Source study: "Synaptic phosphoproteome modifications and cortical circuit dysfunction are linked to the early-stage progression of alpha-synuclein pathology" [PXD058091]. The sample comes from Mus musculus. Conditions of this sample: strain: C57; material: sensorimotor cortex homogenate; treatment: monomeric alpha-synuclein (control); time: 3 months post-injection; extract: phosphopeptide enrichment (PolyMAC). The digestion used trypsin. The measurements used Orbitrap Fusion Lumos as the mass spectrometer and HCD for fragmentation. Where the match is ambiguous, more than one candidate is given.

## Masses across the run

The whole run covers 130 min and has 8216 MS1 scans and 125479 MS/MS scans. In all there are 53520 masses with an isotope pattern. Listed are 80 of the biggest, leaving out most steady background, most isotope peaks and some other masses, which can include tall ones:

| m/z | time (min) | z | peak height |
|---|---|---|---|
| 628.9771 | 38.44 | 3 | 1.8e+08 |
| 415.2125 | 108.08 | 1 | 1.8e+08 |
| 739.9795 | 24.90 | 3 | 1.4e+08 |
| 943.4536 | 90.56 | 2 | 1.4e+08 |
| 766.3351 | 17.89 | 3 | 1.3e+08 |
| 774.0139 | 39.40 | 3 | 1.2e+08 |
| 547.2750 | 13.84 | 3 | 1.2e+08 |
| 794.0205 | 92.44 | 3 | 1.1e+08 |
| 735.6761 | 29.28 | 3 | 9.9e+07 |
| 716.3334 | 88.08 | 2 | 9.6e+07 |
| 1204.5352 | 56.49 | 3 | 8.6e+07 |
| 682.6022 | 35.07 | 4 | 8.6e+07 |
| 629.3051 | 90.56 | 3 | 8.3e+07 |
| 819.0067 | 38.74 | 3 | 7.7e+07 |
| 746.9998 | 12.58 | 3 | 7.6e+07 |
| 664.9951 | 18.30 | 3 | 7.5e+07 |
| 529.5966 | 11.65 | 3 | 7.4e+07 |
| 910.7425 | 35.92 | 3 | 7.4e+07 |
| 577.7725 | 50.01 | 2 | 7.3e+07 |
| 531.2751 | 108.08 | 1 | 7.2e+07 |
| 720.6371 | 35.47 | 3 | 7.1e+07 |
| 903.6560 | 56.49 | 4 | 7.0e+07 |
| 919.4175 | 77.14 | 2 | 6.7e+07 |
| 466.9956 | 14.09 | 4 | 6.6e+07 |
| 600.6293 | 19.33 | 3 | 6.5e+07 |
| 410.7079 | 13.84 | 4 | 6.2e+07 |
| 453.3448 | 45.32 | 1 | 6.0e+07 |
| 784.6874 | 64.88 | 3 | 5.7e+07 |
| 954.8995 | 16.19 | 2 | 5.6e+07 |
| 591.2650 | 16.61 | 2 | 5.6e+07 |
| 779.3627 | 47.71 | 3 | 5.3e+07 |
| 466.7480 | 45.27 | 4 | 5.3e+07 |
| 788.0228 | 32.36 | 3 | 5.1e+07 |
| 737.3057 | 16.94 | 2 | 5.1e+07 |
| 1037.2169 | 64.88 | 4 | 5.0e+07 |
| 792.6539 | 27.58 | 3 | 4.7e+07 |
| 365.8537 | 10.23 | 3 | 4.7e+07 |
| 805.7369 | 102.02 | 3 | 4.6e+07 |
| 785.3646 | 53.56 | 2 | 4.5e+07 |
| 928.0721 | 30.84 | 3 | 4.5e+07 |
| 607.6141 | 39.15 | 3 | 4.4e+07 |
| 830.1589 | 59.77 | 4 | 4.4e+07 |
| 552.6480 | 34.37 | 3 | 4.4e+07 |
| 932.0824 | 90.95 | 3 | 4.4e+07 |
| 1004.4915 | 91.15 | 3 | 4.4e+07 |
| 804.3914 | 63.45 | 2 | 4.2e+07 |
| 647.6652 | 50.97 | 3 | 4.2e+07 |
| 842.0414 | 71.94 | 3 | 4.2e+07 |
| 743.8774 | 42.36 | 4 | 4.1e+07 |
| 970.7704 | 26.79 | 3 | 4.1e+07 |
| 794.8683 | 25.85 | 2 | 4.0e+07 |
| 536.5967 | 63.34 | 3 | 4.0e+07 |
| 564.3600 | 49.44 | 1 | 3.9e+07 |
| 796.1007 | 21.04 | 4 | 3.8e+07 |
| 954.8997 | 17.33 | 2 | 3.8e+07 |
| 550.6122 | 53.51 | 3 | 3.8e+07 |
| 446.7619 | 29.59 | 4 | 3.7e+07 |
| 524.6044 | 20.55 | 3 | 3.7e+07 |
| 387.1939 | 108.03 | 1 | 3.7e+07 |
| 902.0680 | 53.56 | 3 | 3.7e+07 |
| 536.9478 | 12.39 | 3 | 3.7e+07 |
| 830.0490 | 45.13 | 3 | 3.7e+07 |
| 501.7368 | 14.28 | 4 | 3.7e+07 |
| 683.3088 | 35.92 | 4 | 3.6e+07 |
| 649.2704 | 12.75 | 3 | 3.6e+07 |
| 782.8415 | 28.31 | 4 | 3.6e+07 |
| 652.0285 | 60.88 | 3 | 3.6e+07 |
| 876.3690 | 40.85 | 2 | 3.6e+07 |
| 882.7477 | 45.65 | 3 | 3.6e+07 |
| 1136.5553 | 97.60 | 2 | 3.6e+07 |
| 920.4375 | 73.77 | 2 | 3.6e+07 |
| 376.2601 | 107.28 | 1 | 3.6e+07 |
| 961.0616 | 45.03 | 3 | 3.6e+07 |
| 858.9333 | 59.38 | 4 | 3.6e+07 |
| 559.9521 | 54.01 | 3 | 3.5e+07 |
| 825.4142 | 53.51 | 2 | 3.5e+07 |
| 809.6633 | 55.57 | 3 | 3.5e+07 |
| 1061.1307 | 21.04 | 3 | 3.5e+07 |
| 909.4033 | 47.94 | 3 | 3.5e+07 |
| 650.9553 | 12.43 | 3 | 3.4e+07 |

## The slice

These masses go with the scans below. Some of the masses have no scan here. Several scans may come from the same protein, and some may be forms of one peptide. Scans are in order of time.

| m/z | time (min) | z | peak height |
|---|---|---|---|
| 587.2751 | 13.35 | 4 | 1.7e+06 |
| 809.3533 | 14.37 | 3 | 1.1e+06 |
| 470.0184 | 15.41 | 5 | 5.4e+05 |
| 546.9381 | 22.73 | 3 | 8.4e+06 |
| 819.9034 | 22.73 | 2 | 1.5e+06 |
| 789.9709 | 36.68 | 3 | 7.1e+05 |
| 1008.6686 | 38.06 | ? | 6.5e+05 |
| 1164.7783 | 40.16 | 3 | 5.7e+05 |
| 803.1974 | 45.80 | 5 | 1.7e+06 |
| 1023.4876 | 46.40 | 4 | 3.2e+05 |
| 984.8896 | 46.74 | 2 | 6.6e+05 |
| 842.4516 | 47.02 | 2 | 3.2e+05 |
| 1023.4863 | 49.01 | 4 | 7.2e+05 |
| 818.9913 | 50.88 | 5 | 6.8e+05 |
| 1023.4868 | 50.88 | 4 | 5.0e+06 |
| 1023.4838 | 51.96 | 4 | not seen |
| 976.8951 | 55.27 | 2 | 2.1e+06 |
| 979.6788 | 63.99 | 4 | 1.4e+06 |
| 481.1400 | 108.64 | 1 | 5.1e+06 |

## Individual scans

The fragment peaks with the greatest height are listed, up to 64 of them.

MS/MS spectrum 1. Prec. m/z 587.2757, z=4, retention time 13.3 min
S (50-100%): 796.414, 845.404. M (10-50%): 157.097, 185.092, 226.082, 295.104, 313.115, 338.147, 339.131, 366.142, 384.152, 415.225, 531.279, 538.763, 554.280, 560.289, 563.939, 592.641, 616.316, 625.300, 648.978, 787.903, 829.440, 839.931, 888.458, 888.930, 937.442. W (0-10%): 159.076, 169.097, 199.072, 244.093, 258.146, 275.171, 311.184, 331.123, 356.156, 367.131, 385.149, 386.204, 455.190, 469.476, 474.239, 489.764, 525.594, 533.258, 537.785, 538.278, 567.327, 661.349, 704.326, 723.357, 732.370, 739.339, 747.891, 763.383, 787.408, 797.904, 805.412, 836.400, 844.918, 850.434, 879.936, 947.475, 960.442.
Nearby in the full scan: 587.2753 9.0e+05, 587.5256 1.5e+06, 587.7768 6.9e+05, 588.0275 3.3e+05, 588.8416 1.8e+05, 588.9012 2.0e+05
Candidates:
1. ENSAAPSPGRPQSAS[Phospho]PAKEEQK (prob. 0.70)
2. ENSAAPSPGRPQS[Phospho]ASPAKEEQK (prob. 0.30)
Positional isomers that this scan does not fully resolve.
Ion assignments (best match): {"int(PS-CO)": 157.097, "int(SA)": 159.076, "int(AP)": 169.097, "int(PS)": 185.092, "b2-H2O": 226.082, "b2": 244.093, "y2-NH3": 258.146, "y2": 275.171, "int(PGR)": 311.184, "b3-H2O": 313.115, "b3": 331.123, "b4-H2O": 384.152, "y3-H2O": 386.204, "y7(2+)": 415.225, "b5-H2O": 455.190, "y4": 533.258, "y15(3+)": 563.939, "y17(3+)": 625.300, "y18(3+)": 648.978, "y5": 661.349, "y14-H3PO4(2+)": 747.891, "y15-H3PO4(2+)": 796.414, "y7": 829.440, "y15-H2O(2+)": 836.400, "y16-H3PO4(2+)": 839.931, "y15(2+)": 845.404, "y17-H3PO4(2+)": 888.458, "y16(2+)": 888.930, "y17(2+)": 937.442}

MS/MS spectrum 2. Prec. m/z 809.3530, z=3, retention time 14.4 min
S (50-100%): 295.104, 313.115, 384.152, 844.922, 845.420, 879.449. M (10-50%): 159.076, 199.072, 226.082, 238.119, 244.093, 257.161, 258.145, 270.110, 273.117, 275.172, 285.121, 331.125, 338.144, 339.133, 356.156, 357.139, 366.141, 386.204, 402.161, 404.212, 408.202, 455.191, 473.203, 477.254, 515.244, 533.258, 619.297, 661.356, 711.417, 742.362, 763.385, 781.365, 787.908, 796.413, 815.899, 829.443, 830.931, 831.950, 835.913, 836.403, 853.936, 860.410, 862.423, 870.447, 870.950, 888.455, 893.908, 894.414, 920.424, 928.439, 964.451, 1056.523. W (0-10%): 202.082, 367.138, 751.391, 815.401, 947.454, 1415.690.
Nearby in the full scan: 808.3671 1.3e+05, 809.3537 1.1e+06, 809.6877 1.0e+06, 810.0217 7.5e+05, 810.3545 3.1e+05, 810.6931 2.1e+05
Candidates:
1. ENSAAPS[Phospho]PGRPQSAS[Phospho]PAKEEQK (prob. 0.85)
2. ENSAAPS[Phospho]PGRPQS[Phospho]ASPAKEEQK (prob. 0.10)
Positional isomers that this scan does not fully resolve.
Ion assignments (best match): {"b2-H2O": 226.082, "b2": 244.093, "y2-H2O": 257.161, "y2-NH3": 258.145, "y2": 275.172, "b3-H2O": 313.115, "b3": 331.125, "b4-H2O": 384.152, "y3-H2O": 386.204, "b4": 402.161, "y3": 404.212, "b5-H2O": 455.191, "b5": 473.203, "y4-H2O": 515.244, "y4": 533.258, "y5": 661.356, "y15-H3PO4(2+)": 796.413, "y7": 829.443, "y15-H2O(2+)": 836.403, "y17-H3PO4(2+)": 928.439, "y10-H3PO4": 1056.523}

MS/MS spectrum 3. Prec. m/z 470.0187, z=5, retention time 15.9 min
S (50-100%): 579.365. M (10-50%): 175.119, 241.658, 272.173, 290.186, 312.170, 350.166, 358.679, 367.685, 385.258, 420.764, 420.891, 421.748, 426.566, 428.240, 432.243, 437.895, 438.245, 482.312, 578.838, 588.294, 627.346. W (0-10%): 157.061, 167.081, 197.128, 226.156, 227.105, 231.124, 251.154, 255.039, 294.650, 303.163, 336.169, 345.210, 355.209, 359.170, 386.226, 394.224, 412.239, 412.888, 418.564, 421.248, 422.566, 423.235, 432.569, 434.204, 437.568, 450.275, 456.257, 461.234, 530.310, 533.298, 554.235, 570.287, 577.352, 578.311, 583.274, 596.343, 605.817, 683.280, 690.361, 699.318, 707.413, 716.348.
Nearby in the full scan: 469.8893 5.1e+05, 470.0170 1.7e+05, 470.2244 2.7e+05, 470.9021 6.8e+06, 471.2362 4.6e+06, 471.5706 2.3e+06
Candidates:
1. QT[Phospho]IIDT[Phospho]VDPY[Phospho]PVGKPPLPR (prob. 0.70)
Ion assignments: {"y1": 175.119, "y4(2+)": 241.658, "y2": 272.173, "y5(2+)": 290.186, "y3": 385.258, "y4": 482.312, "y5": 579.365}

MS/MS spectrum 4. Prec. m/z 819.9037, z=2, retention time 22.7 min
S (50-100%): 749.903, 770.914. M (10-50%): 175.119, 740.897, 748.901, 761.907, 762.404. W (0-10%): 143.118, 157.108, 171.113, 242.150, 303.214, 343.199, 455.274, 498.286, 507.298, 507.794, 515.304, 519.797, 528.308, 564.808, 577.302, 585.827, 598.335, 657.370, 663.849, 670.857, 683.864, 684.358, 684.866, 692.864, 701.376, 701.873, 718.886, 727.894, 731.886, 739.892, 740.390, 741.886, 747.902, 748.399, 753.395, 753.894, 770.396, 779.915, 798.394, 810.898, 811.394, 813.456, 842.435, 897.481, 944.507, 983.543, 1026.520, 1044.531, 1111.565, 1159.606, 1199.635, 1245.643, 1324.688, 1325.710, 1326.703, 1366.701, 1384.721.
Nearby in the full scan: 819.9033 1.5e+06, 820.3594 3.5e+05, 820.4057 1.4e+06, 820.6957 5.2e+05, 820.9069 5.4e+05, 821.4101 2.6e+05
Candidates:
1. GLAEDVTRTT[Phospho]PSRR (prob. 0.75)
2. GLAEDVTRTTPS[Phospho]RR (prob. 0.15)
3. GLAEDVTRT[Phospho]TPSRR (prob. 0.10)
Positional isomers that this scan does not fully resolve.
Ion assignments (best match): {"a2": 143.118, "y1-H2O": 157.108, "b2": 171.113, "y1": 175.119, "b3": 242.150, "y4": 515.304, "y9-H3PO4(2+)": 528.308, "b13-H3PO4(2+)": 683.864, "p-H3PO4(2+)": 770.914, "p-H2O(2+)": 810.898, "p-NH3(2+)": 811.394, "b8": 842.435, "b10-H3PO4": 1026.520, "b13-H3PO4": 1366.701}

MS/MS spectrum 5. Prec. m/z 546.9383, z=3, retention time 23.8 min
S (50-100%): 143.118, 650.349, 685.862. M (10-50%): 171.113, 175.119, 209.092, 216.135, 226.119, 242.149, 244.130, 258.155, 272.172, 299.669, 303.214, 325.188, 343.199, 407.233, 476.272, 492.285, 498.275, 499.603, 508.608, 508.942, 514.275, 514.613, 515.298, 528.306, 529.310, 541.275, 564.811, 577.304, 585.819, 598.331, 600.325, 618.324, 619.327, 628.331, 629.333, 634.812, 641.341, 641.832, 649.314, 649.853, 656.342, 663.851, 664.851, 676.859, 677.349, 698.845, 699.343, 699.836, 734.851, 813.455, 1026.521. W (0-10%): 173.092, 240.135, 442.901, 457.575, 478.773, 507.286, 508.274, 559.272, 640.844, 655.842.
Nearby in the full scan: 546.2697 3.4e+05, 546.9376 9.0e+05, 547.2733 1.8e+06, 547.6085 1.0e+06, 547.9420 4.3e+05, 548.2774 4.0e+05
Candidates:
1. GLAEDVTRTT[Phospho]PSRR (prob. 0.65)
2. GLAEDVT[Phospho]RTTPSRR (prob. 0.15)
3. GLAEDVTRT[Phospho]TPSRR (prob. 0.15)
Positional isomers that this scan does not fully resolve.
Ion assignments (best match): {"a2": 143.118, "b2": 171.113, "y1": 175.119, "b3": 242.149, "y4(2+)": 258.155, "y5-H3PO4(2+)": 299.669, "y8-H3PO4(2+)": 478.773, "y4-NH3": 498.275, "p-H3PO4(3+)": 514.275, "p-H3PO4(3+)+i": 514.613, "y4": 515.298, "y9-H3PO4(2+)": 528.306, "y9(2+)": 577.304, "y10-H3PO4(2+)": 585.819, "y5-H3PO4": 598.331, "y10(2+)": 634.812, "y11-H3PO4(2+)": 650.349, "y12-H3PO4(2+)": 685.862, "y11(2+)": 699.343, "y12(2+)": 734.851, "b10-H3PO4": 1026.521}

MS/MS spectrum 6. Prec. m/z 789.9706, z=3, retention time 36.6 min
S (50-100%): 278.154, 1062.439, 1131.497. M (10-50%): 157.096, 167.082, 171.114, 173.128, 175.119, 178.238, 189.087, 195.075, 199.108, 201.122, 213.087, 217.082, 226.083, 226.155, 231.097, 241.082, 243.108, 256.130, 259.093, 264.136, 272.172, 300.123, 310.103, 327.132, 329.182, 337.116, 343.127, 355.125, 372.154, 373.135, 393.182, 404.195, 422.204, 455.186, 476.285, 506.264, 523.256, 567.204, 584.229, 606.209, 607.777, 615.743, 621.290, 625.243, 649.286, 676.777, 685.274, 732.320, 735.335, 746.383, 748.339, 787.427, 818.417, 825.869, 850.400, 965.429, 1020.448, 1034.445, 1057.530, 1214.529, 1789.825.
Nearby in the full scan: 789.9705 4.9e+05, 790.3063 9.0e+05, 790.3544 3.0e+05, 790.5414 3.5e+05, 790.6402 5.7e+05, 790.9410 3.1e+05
Candidates:
1. EENQTGPTTT[Phospho]PS[Phospho]DTQDLDMK (prob. 0.50)
2. EENQTGPT[Phospho]TTPS[Phospho]DTQDLDMK (prob. 0.20)
3. EENQTGPTT[Phospho]TPS[Phospho]DTQDLDMK (prob. 0.15)
4. EENQT[Phospho]GPTTTPS[Phospho]DTQDLDMK (prob. 0.10)
Positional isomers that this scan does not fully resolve.
Ion assignments (best match): {"a2": 231.097, "b2-H2O": 241.082, "int(TGP)": 256.130, "b2": 259.093, "y2": 278.154, "b3-H2O": 355.125, "int(ENQ)": 372.154, "b3": 373.135, "y3": 393.182, "y4": 506.264, "b5-H2O": 584.229, "y5": 621.290, "y6-NH3": 732.320, "y7": 850.400, "y8": 965.429, "y9-H3PO4": 1034.445, "y10-H3PO4": 1131.497}

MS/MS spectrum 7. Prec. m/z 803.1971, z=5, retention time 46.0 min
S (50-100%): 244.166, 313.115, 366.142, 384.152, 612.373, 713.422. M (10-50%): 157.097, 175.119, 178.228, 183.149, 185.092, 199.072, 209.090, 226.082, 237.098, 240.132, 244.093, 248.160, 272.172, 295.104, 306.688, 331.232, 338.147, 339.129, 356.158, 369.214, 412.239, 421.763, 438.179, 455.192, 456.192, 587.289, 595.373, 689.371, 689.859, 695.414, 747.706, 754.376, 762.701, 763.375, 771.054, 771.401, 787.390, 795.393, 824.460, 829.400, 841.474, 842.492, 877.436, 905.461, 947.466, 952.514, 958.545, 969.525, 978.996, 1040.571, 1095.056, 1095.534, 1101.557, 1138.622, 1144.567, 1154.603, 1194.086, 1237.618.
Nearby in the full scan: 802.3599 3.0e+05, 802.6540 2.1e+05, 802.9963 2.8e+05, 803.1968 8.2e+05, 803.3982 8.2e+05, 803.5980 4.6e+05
Candidates:
1. ENSAAPS[Phospho]PGRPQSASPAKEEQKSETLVNAQQTPLGTPK with an M+1 precursor (prob. 0.25)
2. ENSAAPSPGRPQSAS[Phospho]PAKEEQKSETLVNAQQTPLGTPK with an M+1 precursor (prob. 0.10)
3. ENS[Phospho]AAPSPGRPQSASPAKEEQKSETLVNAQQTPLGTPK with an M+1 precursor (prob. 0.10)
4. ENSAAPSPGRPQS[Phospho]ASPAKEEQKSETLVNAQQTPLGTPK with an M+1 precursor (prob. 0.05)
Positional isomers that this scan does not fully resolve.
Ion assignments (best match): {"b2-H2O": 226.082, "int(AAP)": 240.132, "b2": 244.093, "y2": 244.166, "y6(2+)": 306.688, "b3-H2O": 313.115, "int(TPLG)": 369.214, "b4-H2O": 384.152, "y8-H2O(2+)": 412.239, "b5-H2O": 455.192, "y6": 612.373, "y7-H2O": 695.414, "y7": 713.422, "y36(5+)": 754.376, "y8-NH3": 824.460, "y8": 841.474, "y9-NH3": 952.514, "y9": 969.525, "y10": 1040.571, "y11": 1154.603}

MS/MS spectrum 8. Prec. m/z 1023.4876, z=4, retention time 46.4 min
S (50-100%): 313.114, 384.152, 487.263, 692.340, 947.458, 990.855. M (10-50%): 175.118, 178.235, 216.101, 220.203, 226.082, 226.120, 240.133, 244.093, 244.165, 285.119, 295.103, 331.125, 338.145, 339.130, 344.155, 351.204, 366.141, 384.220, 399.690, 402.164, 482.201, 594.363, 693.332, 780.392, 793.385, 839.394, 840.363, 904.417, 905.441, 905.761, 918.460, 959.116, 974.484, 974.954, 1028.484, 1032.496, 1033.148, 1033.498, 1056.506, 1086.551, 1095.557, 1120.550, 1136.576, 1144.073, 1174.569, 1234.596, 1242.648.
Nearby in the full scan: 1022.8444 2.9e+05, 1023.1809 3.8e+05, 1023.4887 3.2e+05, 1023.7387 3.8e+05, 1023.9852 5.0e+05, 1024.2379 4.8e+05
Relative to scan 2, this peptide measures about 1664.88 Da heavier. Shared peaks include scan 2's b2, b3 and b4.
Candidates:
1. ENSAAPS[Phospho]PGRPQSASPAKEEQKSETLVNAQQTPLGT[Phospho]PK (prob. 0.55)
2. ENSAAPSPGRPQSAS[Phospho]PAKEEQKSETLVNAQQTPLGT[Phospho]PK (prob. 0.25)
3. ENSAAPSPGRPQS[Phospho]ASPAKEEQKSETLVNAQQTPLGT[Phospho]PK (prob. 0.05)
Positional isomers that this scan does not fully resolve.
Ion assignments (best match): {"a2": 216.101, "b2-H2O": 226.082, "int(AAP)": 240.133, "b2": 244.093, "y2": 244.165, "b3-H2O": 313.114, "b3": 331.125, "int(NSAA)": 344.155, "b4-H2O": 384.152, "y4-H3PO4": 384.220, "b4": 402.164, "y4": 482.201, "y6-H3PO4": 594.363, "y6": 692.340, "y7": 793.385, "y8-NH3": 904.417, "y9-NH3": 1032.496, "y30(3+)": 1086.551, "y10": 1120.550, "y32(3+)": 1174.569, "y11": 1234.596}

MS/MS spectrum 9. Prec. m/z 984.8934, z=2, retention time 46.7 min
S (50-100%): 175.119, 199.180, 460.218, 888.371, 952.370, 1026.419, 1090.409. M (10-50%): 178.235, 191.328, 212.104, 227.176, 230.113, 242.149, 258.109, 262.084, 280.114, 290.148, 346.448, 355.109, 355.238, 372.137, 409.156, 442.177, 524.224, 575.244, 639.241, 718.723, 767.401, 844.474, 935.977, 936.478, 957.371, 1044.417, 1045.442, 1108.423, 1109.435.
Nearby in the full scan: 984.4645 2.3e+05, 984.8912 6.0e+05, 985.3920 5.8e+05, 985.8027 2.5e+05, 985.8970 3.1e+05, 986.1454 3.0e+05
Candidates:
1. LLQTC[Carbamidomethyl]FSS[Phospho]PTDDSM[Oxidation]DR (prob. 0.65)
2. LLQTC[Carbamidomethyl]FS[Phospho]SPTDDSM[Oxidation]DR (prob. 0.20)
Positional isomers that this scan does not fully resolve.
Ion assignments (best match): {"y1": 175.119, "a2": 199.180, "b2": 227.176, "y2": 290.148, "b3": 355.238, "int(TC[Carbamidomethyl]F)": 409.156, "y4-CH4SO": 460.218, "y5-CH4SO": 575.244, "y5": 639.241, "y8-CH4SO": 888.371, "y8": 952.370, "y10-H3PO4": 1108.423}

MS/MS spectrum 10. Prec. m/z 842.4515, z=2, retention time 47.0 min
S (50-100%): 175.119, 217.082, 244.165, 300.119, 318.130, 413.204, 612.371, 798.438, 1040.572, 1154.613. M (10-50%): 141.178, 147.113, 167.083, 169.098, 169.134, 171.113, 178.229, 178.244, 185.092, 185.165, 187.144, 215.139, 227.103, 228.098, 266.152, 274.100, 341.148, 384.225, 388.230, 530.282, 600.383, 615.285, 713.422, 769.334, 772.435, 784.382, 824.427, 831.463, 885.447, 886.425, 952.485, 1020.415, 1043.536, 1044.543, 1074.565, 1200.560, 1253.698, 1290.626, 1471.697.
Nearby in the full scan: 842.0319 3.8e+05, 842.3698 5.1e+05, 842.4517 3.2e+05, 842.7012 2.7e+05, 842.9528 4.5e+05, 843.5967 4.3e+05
Candidates:
1. SETLVNAQQTPLGTPK (prob. 0.99)
Ion assignments: {"y1": 147.113, "int(LG)": 171.113, "int(TL-CO)": 187.144, "int(TL)": 215.139, "b2": 217.082, "y2": 244.165, "b3-H2O": 300.119, "b3": 318.130, "y4-H2O": 384.225, "b4-H2O": 413.204, "b5": 530.282, "y6": 612.371, "y7": 713.422, "y10": 1040.572, "y11": 1154.613}

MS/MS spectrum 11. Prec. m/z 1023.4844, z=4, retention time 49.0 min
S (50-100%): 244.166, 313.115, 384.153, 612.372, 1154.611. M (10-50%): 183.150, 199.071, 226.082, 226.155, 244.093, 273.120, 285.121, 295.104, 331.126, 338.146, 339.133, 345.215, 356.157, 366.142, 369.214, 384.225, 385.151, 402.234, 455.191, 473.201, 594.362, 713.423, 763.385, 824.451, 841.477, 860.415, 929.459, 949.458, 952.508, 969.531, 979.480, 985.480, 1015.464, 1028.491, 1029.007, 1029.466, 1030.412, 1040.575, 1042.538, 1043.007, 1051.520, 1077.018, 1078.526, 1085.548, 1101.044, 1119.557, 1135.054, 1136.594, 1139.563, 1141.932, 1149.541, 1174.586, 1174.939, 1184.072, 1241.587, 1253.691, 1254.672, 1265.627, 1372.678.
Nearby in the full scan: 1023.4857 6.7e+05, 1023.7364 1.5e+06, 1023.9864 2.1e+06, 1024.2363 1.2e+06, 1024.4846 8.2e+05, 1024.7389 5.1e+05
Candidates:
1. ENSAAPS[Phospho]PGRPQSAS[Phospho]PAKEEQKSETLVNAQQTPLGTPK (prob. 0.35)
2. ENSAAPS[Phospho]PGRPQSASPAKEEQKS[Phospho]ETLVNAQQTPLGTPK (prob. 0.15)
3. ENSAAPS[Phospho]PGRPQS[Phospho]ASPAKEEQKSETLVNAQQTPLGTPK (prob. 0.10)
4. ENSAAPSPGRPQSAS[Phospho]PAKEEQKS[Phospho]ETLVNAQQTPLGTPK (prob. 0.10)
Positional isomers that this scan does not fully resolve.
Ion assignments (best match): {"b2-H2O": 226.082, "y2-H2O": 226.155, "b2": 244.093, "y2": 244.166, "int(NSA)": 273.120, "b3-H2O": 313.115, "b3": 331.126, "y3": 345.215, "int(TPLG)": 369.214, "b4-H2O": 384.153, "y4-H2O": 384.225, "y4": 402.234, "b5-H2O": 455.191, "b5": 473.201, "y6-H2O": 594.362, "y6": 612.372, "y7": 713.423, "y8-NH3": 824.451, "y8": 841.477, "b10-H3PO4": 949.458, "y9-NH3": 952.508, "y9": 969.531, "b10-NH3": 1030.412, "y10": 1040.575, "y11-H2O": 1136.594, "y11": 1154.611, "y12": 1253.691}

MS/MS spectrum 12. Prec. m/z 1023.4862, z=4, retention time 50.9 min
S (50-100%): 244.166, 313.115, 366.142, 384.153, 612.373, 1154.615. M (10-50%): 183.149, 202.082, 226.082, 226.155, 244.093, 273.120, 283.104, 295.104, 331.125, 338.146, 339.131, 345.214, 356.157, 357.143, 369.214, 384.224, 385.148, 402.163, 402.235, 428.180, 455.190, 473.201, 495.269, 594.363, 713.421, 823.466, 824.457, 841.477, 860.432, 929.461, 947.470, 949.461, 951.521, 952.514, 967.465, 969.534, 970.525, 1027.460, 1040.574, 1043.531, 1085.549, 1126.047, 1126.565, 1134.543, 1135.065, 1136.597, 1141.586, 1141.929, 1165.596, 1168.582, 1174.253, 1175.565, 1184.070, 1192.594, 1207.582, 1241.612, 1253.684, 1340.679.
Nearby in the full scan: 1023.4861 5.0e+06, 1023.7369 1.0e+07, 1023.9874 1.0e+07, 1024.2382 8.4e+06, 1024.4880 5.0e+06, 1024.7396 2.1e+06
Relative to scan 2, this peptide measures about 1664.88 Da heavier. The peaks in common include that scan's b2, b3, b4 and b5.
Candidates:
1. ENSAAPSPGRPQS[Phospho]AS[Phospho]PAKEEQKSETLVNAQQTPLGTPK (prob. 0.50)
2. ENSAAPS[Phospho]PGRPQSAS[Phospho]PAKEEQKSETLVNAQQTPLGTPK (prob. 0.30)
3. ENSAAPS[Phospho]PGRPQS[Phospho]ASPAKEEQKSETLVNAQQTPLGTPK (prob. 0.05)
Positional isomers that this scan does not fully resolve.
Ion assignments (best match): {"int(NS)": 202.082, "b2-H2O": 226.082, "y2-H2O": 226.155, "b2": 244.093, "y2": 244.166, "int(NSA)": 273.120, "b3-H2O": 313.115, "b3": 331.125, "y3": 345.214, "int(TPLG)": 369.214, "b4-H2O": 384.153, "y4-H2O": 384.224, "b4": 402.163, "y4": 402.235, "b5-H2O": 455.190, "b5": 473.201, "int(PSPGR)": 495.269, "y6-H2O": 594.363, "y6": 612.373, "y7": 713.421, "y8-H2O": 823.466, "y8-NH3": 824.457, "y8": 841.477, "y9-H2O": 951.521, "y9-NH3": 952.514, "b10": 967.465, "y9": 969.534, "y18(2+)": 970.525, "b20-H3PO4(2+)": 1027.460, "y10": 1040.574, "y11-H2O": 1136.597, "y11": 1154.615, "y12": 1253.684}

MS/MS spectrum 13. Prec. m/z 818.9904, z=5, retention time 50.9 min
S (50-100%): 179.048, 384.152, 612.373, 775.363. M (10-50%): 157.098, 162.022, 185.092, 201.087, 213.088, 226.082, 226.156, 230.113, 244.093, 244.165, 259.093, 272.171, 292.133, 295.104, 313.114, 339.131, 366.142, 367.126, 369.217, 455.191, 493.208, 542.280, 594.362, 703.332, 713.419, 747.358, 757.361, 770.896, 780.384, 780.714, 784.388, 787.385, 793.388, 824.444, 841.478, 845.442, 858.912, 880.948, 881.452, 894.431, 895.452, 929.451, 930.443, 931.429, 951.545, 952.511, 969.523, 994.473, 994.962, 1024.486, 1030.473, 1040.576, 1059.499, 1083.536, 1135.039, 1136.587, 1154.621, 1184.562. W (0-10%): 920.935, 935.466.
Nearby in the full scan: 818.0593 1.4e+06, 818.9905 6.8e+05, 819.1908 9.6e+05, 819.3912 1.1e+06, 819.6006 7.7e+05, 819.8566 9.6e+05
Candidates:
1. ENSAAPS[Phospho]PGRPQSAS[Phospho]PAKEEQKSETLVNAQQTPLGTPK (prob. 0.20)
2. ENS[Phospho]AAPSPGRPQSAS[Phospho]PAKEEQKSETLVNAQQTPLGTPK (prob. 0.05)
3. ENS[Phospho]AAPS[Phospho]PGRPQSASPAKEEQKSETLVNAQQTPLGTPK (prob. 0.05)
Positional isomers that this scan does not fully resolve.
Ion assignments (best match): {"b2-H2O": 226.082, "y2-H2O": 226.156, "int(SAA)": 230.113, "b2": 244.093, "y2": 244.165, "b3-H2O": 313.114, "b4-H2O": 384.152, "b5-H2O": 455.191, "y6-H2O": 594.362, "y6": 612.373, "y7": 713.419, "y8-NH3": 824.444, "y8": 841.478, "y9-NH3": 952.511, "y10": 1040.576, "y11": 1154.621}

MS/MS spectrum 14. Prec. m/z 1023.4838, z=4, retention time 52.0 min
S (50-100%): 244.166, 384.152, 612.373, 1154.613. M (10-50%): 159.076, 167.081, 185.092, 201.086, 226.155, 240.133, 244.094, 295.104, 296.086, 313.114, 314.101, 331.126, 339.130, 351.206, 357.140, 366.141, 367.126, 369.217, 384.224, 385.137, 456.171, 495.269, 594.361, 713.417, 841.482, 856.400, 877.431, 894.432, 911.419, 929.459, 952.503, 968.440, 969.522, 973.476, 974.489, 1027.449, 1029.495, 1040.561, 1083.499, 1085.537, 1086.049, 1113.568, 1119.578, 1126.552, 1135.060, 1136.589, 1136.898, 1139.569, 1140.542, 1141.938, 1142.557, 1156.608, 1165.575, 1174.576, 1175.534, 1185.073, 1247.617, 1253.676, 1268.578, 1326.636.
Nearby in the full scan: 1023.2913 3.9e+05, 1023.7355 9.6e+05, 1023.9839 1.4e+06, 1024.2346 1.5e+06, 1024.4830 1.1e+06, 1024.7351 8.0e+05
Against scan 10, the neutral mass is about 2407.02 Da heavier. Shared peaks include scan 10's y2, y6, y7, y10 and y11.
Candidates:
1. ENSAAPS[Phospho]PGRPQSAS[Phospho]PAKEEQKSETLVNAQQTPLGTPK (prob. 0.55)
2. ENSAAPS[Phospho]PGRPQS[Phospho]ASPAKEEQKSETLVNAQQTPLGTPK (prob. 0.10)
3. ENSAAPSPGRPQS[Phospho]AS[Phospho]PAKEEQKSETLVNAQQTPLGTPK (prob. 0.10)
4. ENSAAPS[Phospho]PGRPQSASPAKEEQKS[Phospho]ETLVNAQQTPLGTPK (prob. 0.05)
Positional isomers that this scan does not fully resolve.
Ion assignments (best match): {"int(SA)": 159.076, "y2-H2O": 226.155, "int(AAP)": 240.133, "b2": 244.094, "y2": 244.166, "b3-H2O": 313.114, "b3-NH3": 314.101, "b3": 331.126, "b4-H2O": 384.152, "y4-H2O": 384.224, "b4-NH3": 385.137, "b5-NH3": 456.171, "y6-H2O": 594.361, "y6": 612.373, "y7": 713.417, "y8": 841.482, "y9-NH3": 952.503, "y9": 969.522, "b20-H3PO4(2+)": 1027.449, "y10": 1040.561, "y11-H2O": 1136.589, "y11": 1154.613, "y32(3+)": 1174.576, "y12": 1253.676}

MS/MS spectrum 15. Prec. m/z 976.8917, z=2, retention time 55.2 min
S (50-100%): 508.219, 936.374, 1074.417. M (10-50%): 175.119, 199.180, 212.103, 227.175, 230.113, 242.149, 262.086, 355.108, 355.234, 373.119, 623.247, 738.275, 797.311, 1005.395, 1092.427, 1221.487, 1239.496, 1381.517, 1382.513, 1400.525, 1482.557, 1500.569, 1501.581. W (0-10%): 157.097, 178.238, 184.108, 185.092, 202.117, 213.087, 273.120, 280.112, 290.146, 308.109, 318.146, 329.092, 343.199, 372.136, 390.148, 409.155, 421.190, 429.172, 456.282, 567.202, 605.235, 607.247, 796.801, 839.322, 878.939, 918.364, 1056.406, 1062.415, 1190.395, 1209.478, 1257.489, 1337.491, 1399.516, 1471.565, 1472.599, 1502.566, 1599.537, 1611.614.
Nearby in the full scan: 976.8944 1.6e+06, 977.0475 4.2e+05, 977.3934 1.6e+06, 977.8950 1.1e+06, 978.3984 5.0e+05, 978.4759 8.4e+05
Candidates:
1. LLQTC[Carbamidomethyl]FSS[Phospho]PTDDSMDR (prob. 0.98)
Ion assignments: {"y1": 175.119, "a2": 199.180, "int(QT-CO)": 202.117, "int(QT-H2O)": 212.103, "b2": 227.175, "int(QT)": 230.113, "int(LQ)": 242.149, "int(TC[Carbamidomethyl])": 262.086, "y2-NH3": 273.120, "int(C[Carbamidomethyl]F-CO)": 280.112, "y2": 290.146, "int(C[Carbamidomethyl]F)": 308.109, "int(LQT)": 343.199, "b3": 355.234, "int(QTC[Carbamidomethyl]-H2O)": 372.136, "int(QTC[Carbamidomethyl])": 390.148, "int(TC[Carbamidomethyl]F)": 409.155, "y3": 421.190, "b4": 456.282, "y4": 508.219, "y5-H2O": 605.235, "y5": 623.247, "y6": 738.275, "y7": 839.322, "y8-H2O": 918.364, "y8": 936.374, "y9-H3PO4": 1005.395, "y10-H3PO4": 1092.427, "y10": 1190.395, "y11-H3PO4": 1239.496, "y11": 1337.491, "y12-H3PO4": 1399.516, "y12-H3PO4+i": 1400.525, "y13-H3PO4": 1500.569, "y13-H3PO4+i": 1501.581}

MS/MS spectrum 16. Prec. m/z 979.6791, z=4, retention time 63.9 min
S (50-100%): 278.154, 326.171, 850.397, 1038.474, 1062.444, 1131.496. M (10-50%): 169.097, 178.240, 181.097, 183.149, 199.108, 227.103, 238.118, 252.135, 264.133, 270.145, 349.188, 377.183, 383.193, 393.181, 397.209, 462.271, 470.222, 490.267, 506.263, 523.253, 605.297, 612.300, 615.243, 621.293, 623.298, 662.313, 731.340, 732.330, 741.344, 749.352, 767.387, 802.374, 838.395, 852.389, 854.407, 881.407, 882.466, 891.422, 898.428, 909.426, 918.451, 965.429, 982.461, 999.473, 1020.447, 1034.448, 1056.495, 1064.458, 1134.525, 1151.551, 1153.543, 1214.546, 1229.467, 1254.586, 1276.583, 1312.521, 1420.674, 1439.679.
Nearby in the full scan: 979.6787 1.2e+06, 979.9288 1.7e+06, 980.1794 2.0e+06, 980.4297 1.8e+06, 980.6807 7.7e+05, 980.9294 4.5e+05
Candidates:
1. EPAPLN[Deamidated]GS[Phospho]AAELPATKEENQTGPTTTPS[Phospho]DTQDLDMK (prob. 0.75)
2. EPAPLNGSAAELPATKEENQTGPTTT[Phospho]PS[Phospho]DTQDLDMK with an M+1 precursor (prob. 0.10)
Ion assignments (best match): {"int(PA)": 169.097, "a2": 199.108, "b2": 227.103, "a3": 270.145, "y2": 278.154, "int(PLN[Deamidated])": 326.171, "b4-H2O": 377.183, "int(PLN[Deamidated]G)": 383.193, "y3": 393.181, "int(APLN[Deamidated])": 397.209, "b5-H2O": 490.267, "y4": 506.263, "b6-H2O": 605.297, "y10(2+)": 615.243, "y5": 621.293, "b7-H2O": 662.313, "y6-H2O": 731.340, "y6-NH3": 732.330, "y6": 749.352, "y7": 850.397, "b10-H3PO4": 891.422, "y8": 965.429, "y9-H3PO4": 1034.448, "y10-H3PO4": 1131.496, "y10": 1229.467, "y11-H2O": 1312.521}

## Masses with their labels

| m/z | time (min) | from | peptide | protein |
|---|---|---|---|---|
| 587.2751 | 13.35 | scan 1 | ENSAAPSPGRPQSAS[Phospho]PAKEEQK (site uncertain) | Palm |
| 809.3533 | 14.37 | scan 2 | ENSAAPS[Phospho]PGRPQSAS[Phospho]PAKEEQK (site uncertain) | Palm |
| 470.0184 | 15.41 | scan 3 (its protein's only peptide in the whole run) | QT[Phospho]IIDT[Phospho]VDPY[Phospho]PVGKPPLPR (uncertain) | Rapgef2, if the peptide is right (rests on one peptide) |
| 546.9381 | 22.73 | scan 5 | GLAEDVTRTT[Phospho]PSRR (site uncertain) | Palm |
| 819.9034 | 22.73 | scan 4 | GLAEDVTRTT[Phospho]PSRR (site uncertain) | Palm |
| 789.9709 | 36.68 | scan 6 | EENQTGPTTT[Phospho]PS[Phospho]DTQDLDMK (site uncertain) | Palm |
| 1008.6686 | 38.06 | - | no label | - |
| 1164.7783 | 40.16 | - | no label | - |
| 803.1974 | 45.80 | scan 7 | ENSAAPS[Phospho]PGRPQSASPAKEEQKSETLVNAQQTPLGTPK with an M+1 precursor (only a guess) | Palm, if the peptide is right |
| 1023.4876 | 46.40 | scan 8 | ENSAAPS[Phospho]PGRPQSASPAKEEQKSETLVNAQQTPLGT[Phospho]PK (site uncertain) | Palm |
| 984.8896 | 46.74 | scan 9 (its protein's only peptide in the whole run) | LLQTC[Carbamidomethyl]FSS[Phospho]PTDDSM[Oxidation]DR (site uncertain) | Hspbp1 (rests on one peptide) |
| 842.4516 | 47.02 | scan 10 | SETLVNAQQTPLGTPK | Palm |
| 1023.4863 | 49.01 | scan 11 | ENSAAPS[Phospho]PGRPQSAS[Phospho]PAKEEQKSETLVNAQQTPLGTPK (only a guess) | Palm, if the peptide is right |
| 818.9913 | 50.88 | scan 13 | ENSAAPS[Phospho]PGRPQSAS[Phospho]PAKEEQKSETLVNAQQTPLGTPK (only a guess) | Palm, if the peptide is right |
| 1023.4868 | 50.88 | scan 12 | ENSAAPSPGRPQS[Phospho]AS[Phospho]PAKEEQKSETLVNAQQTPLGTPK (site uncertain) | Palm |
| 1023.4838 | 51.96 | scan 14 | ENSAAPS[Phospho]PGRPQSAS[Phospho]PAKEEQKSETLVNAQQTPLGTPK (uncertain) | Palm, if the peptide is right |
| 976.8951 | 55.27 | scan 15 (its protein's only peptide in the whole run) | LLQTC[Carbamidomethyl]FSS[Phospho]PTDDSMDR | Hspbp1 (rests on one peptide) |
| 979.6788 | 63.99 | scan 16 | EPAPLN[Deamidated]GS[Phospho]AAELPATKEENQTGPTTTPS[Phospho]DTQDLDMK (modification uncertain) | Palm |
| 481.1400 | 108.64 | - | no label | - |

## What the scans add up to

- Scans 1, 2, 4, 5, 6, 8, 10, 12 and 16: 6 peptides of Paralemmin-1 (Palm, Q9Z0P4). These scans cover residues 110-147, 257-270 and 338-373 of its 383 residues. Scans 7, 11, 13 and 14 may belong here too.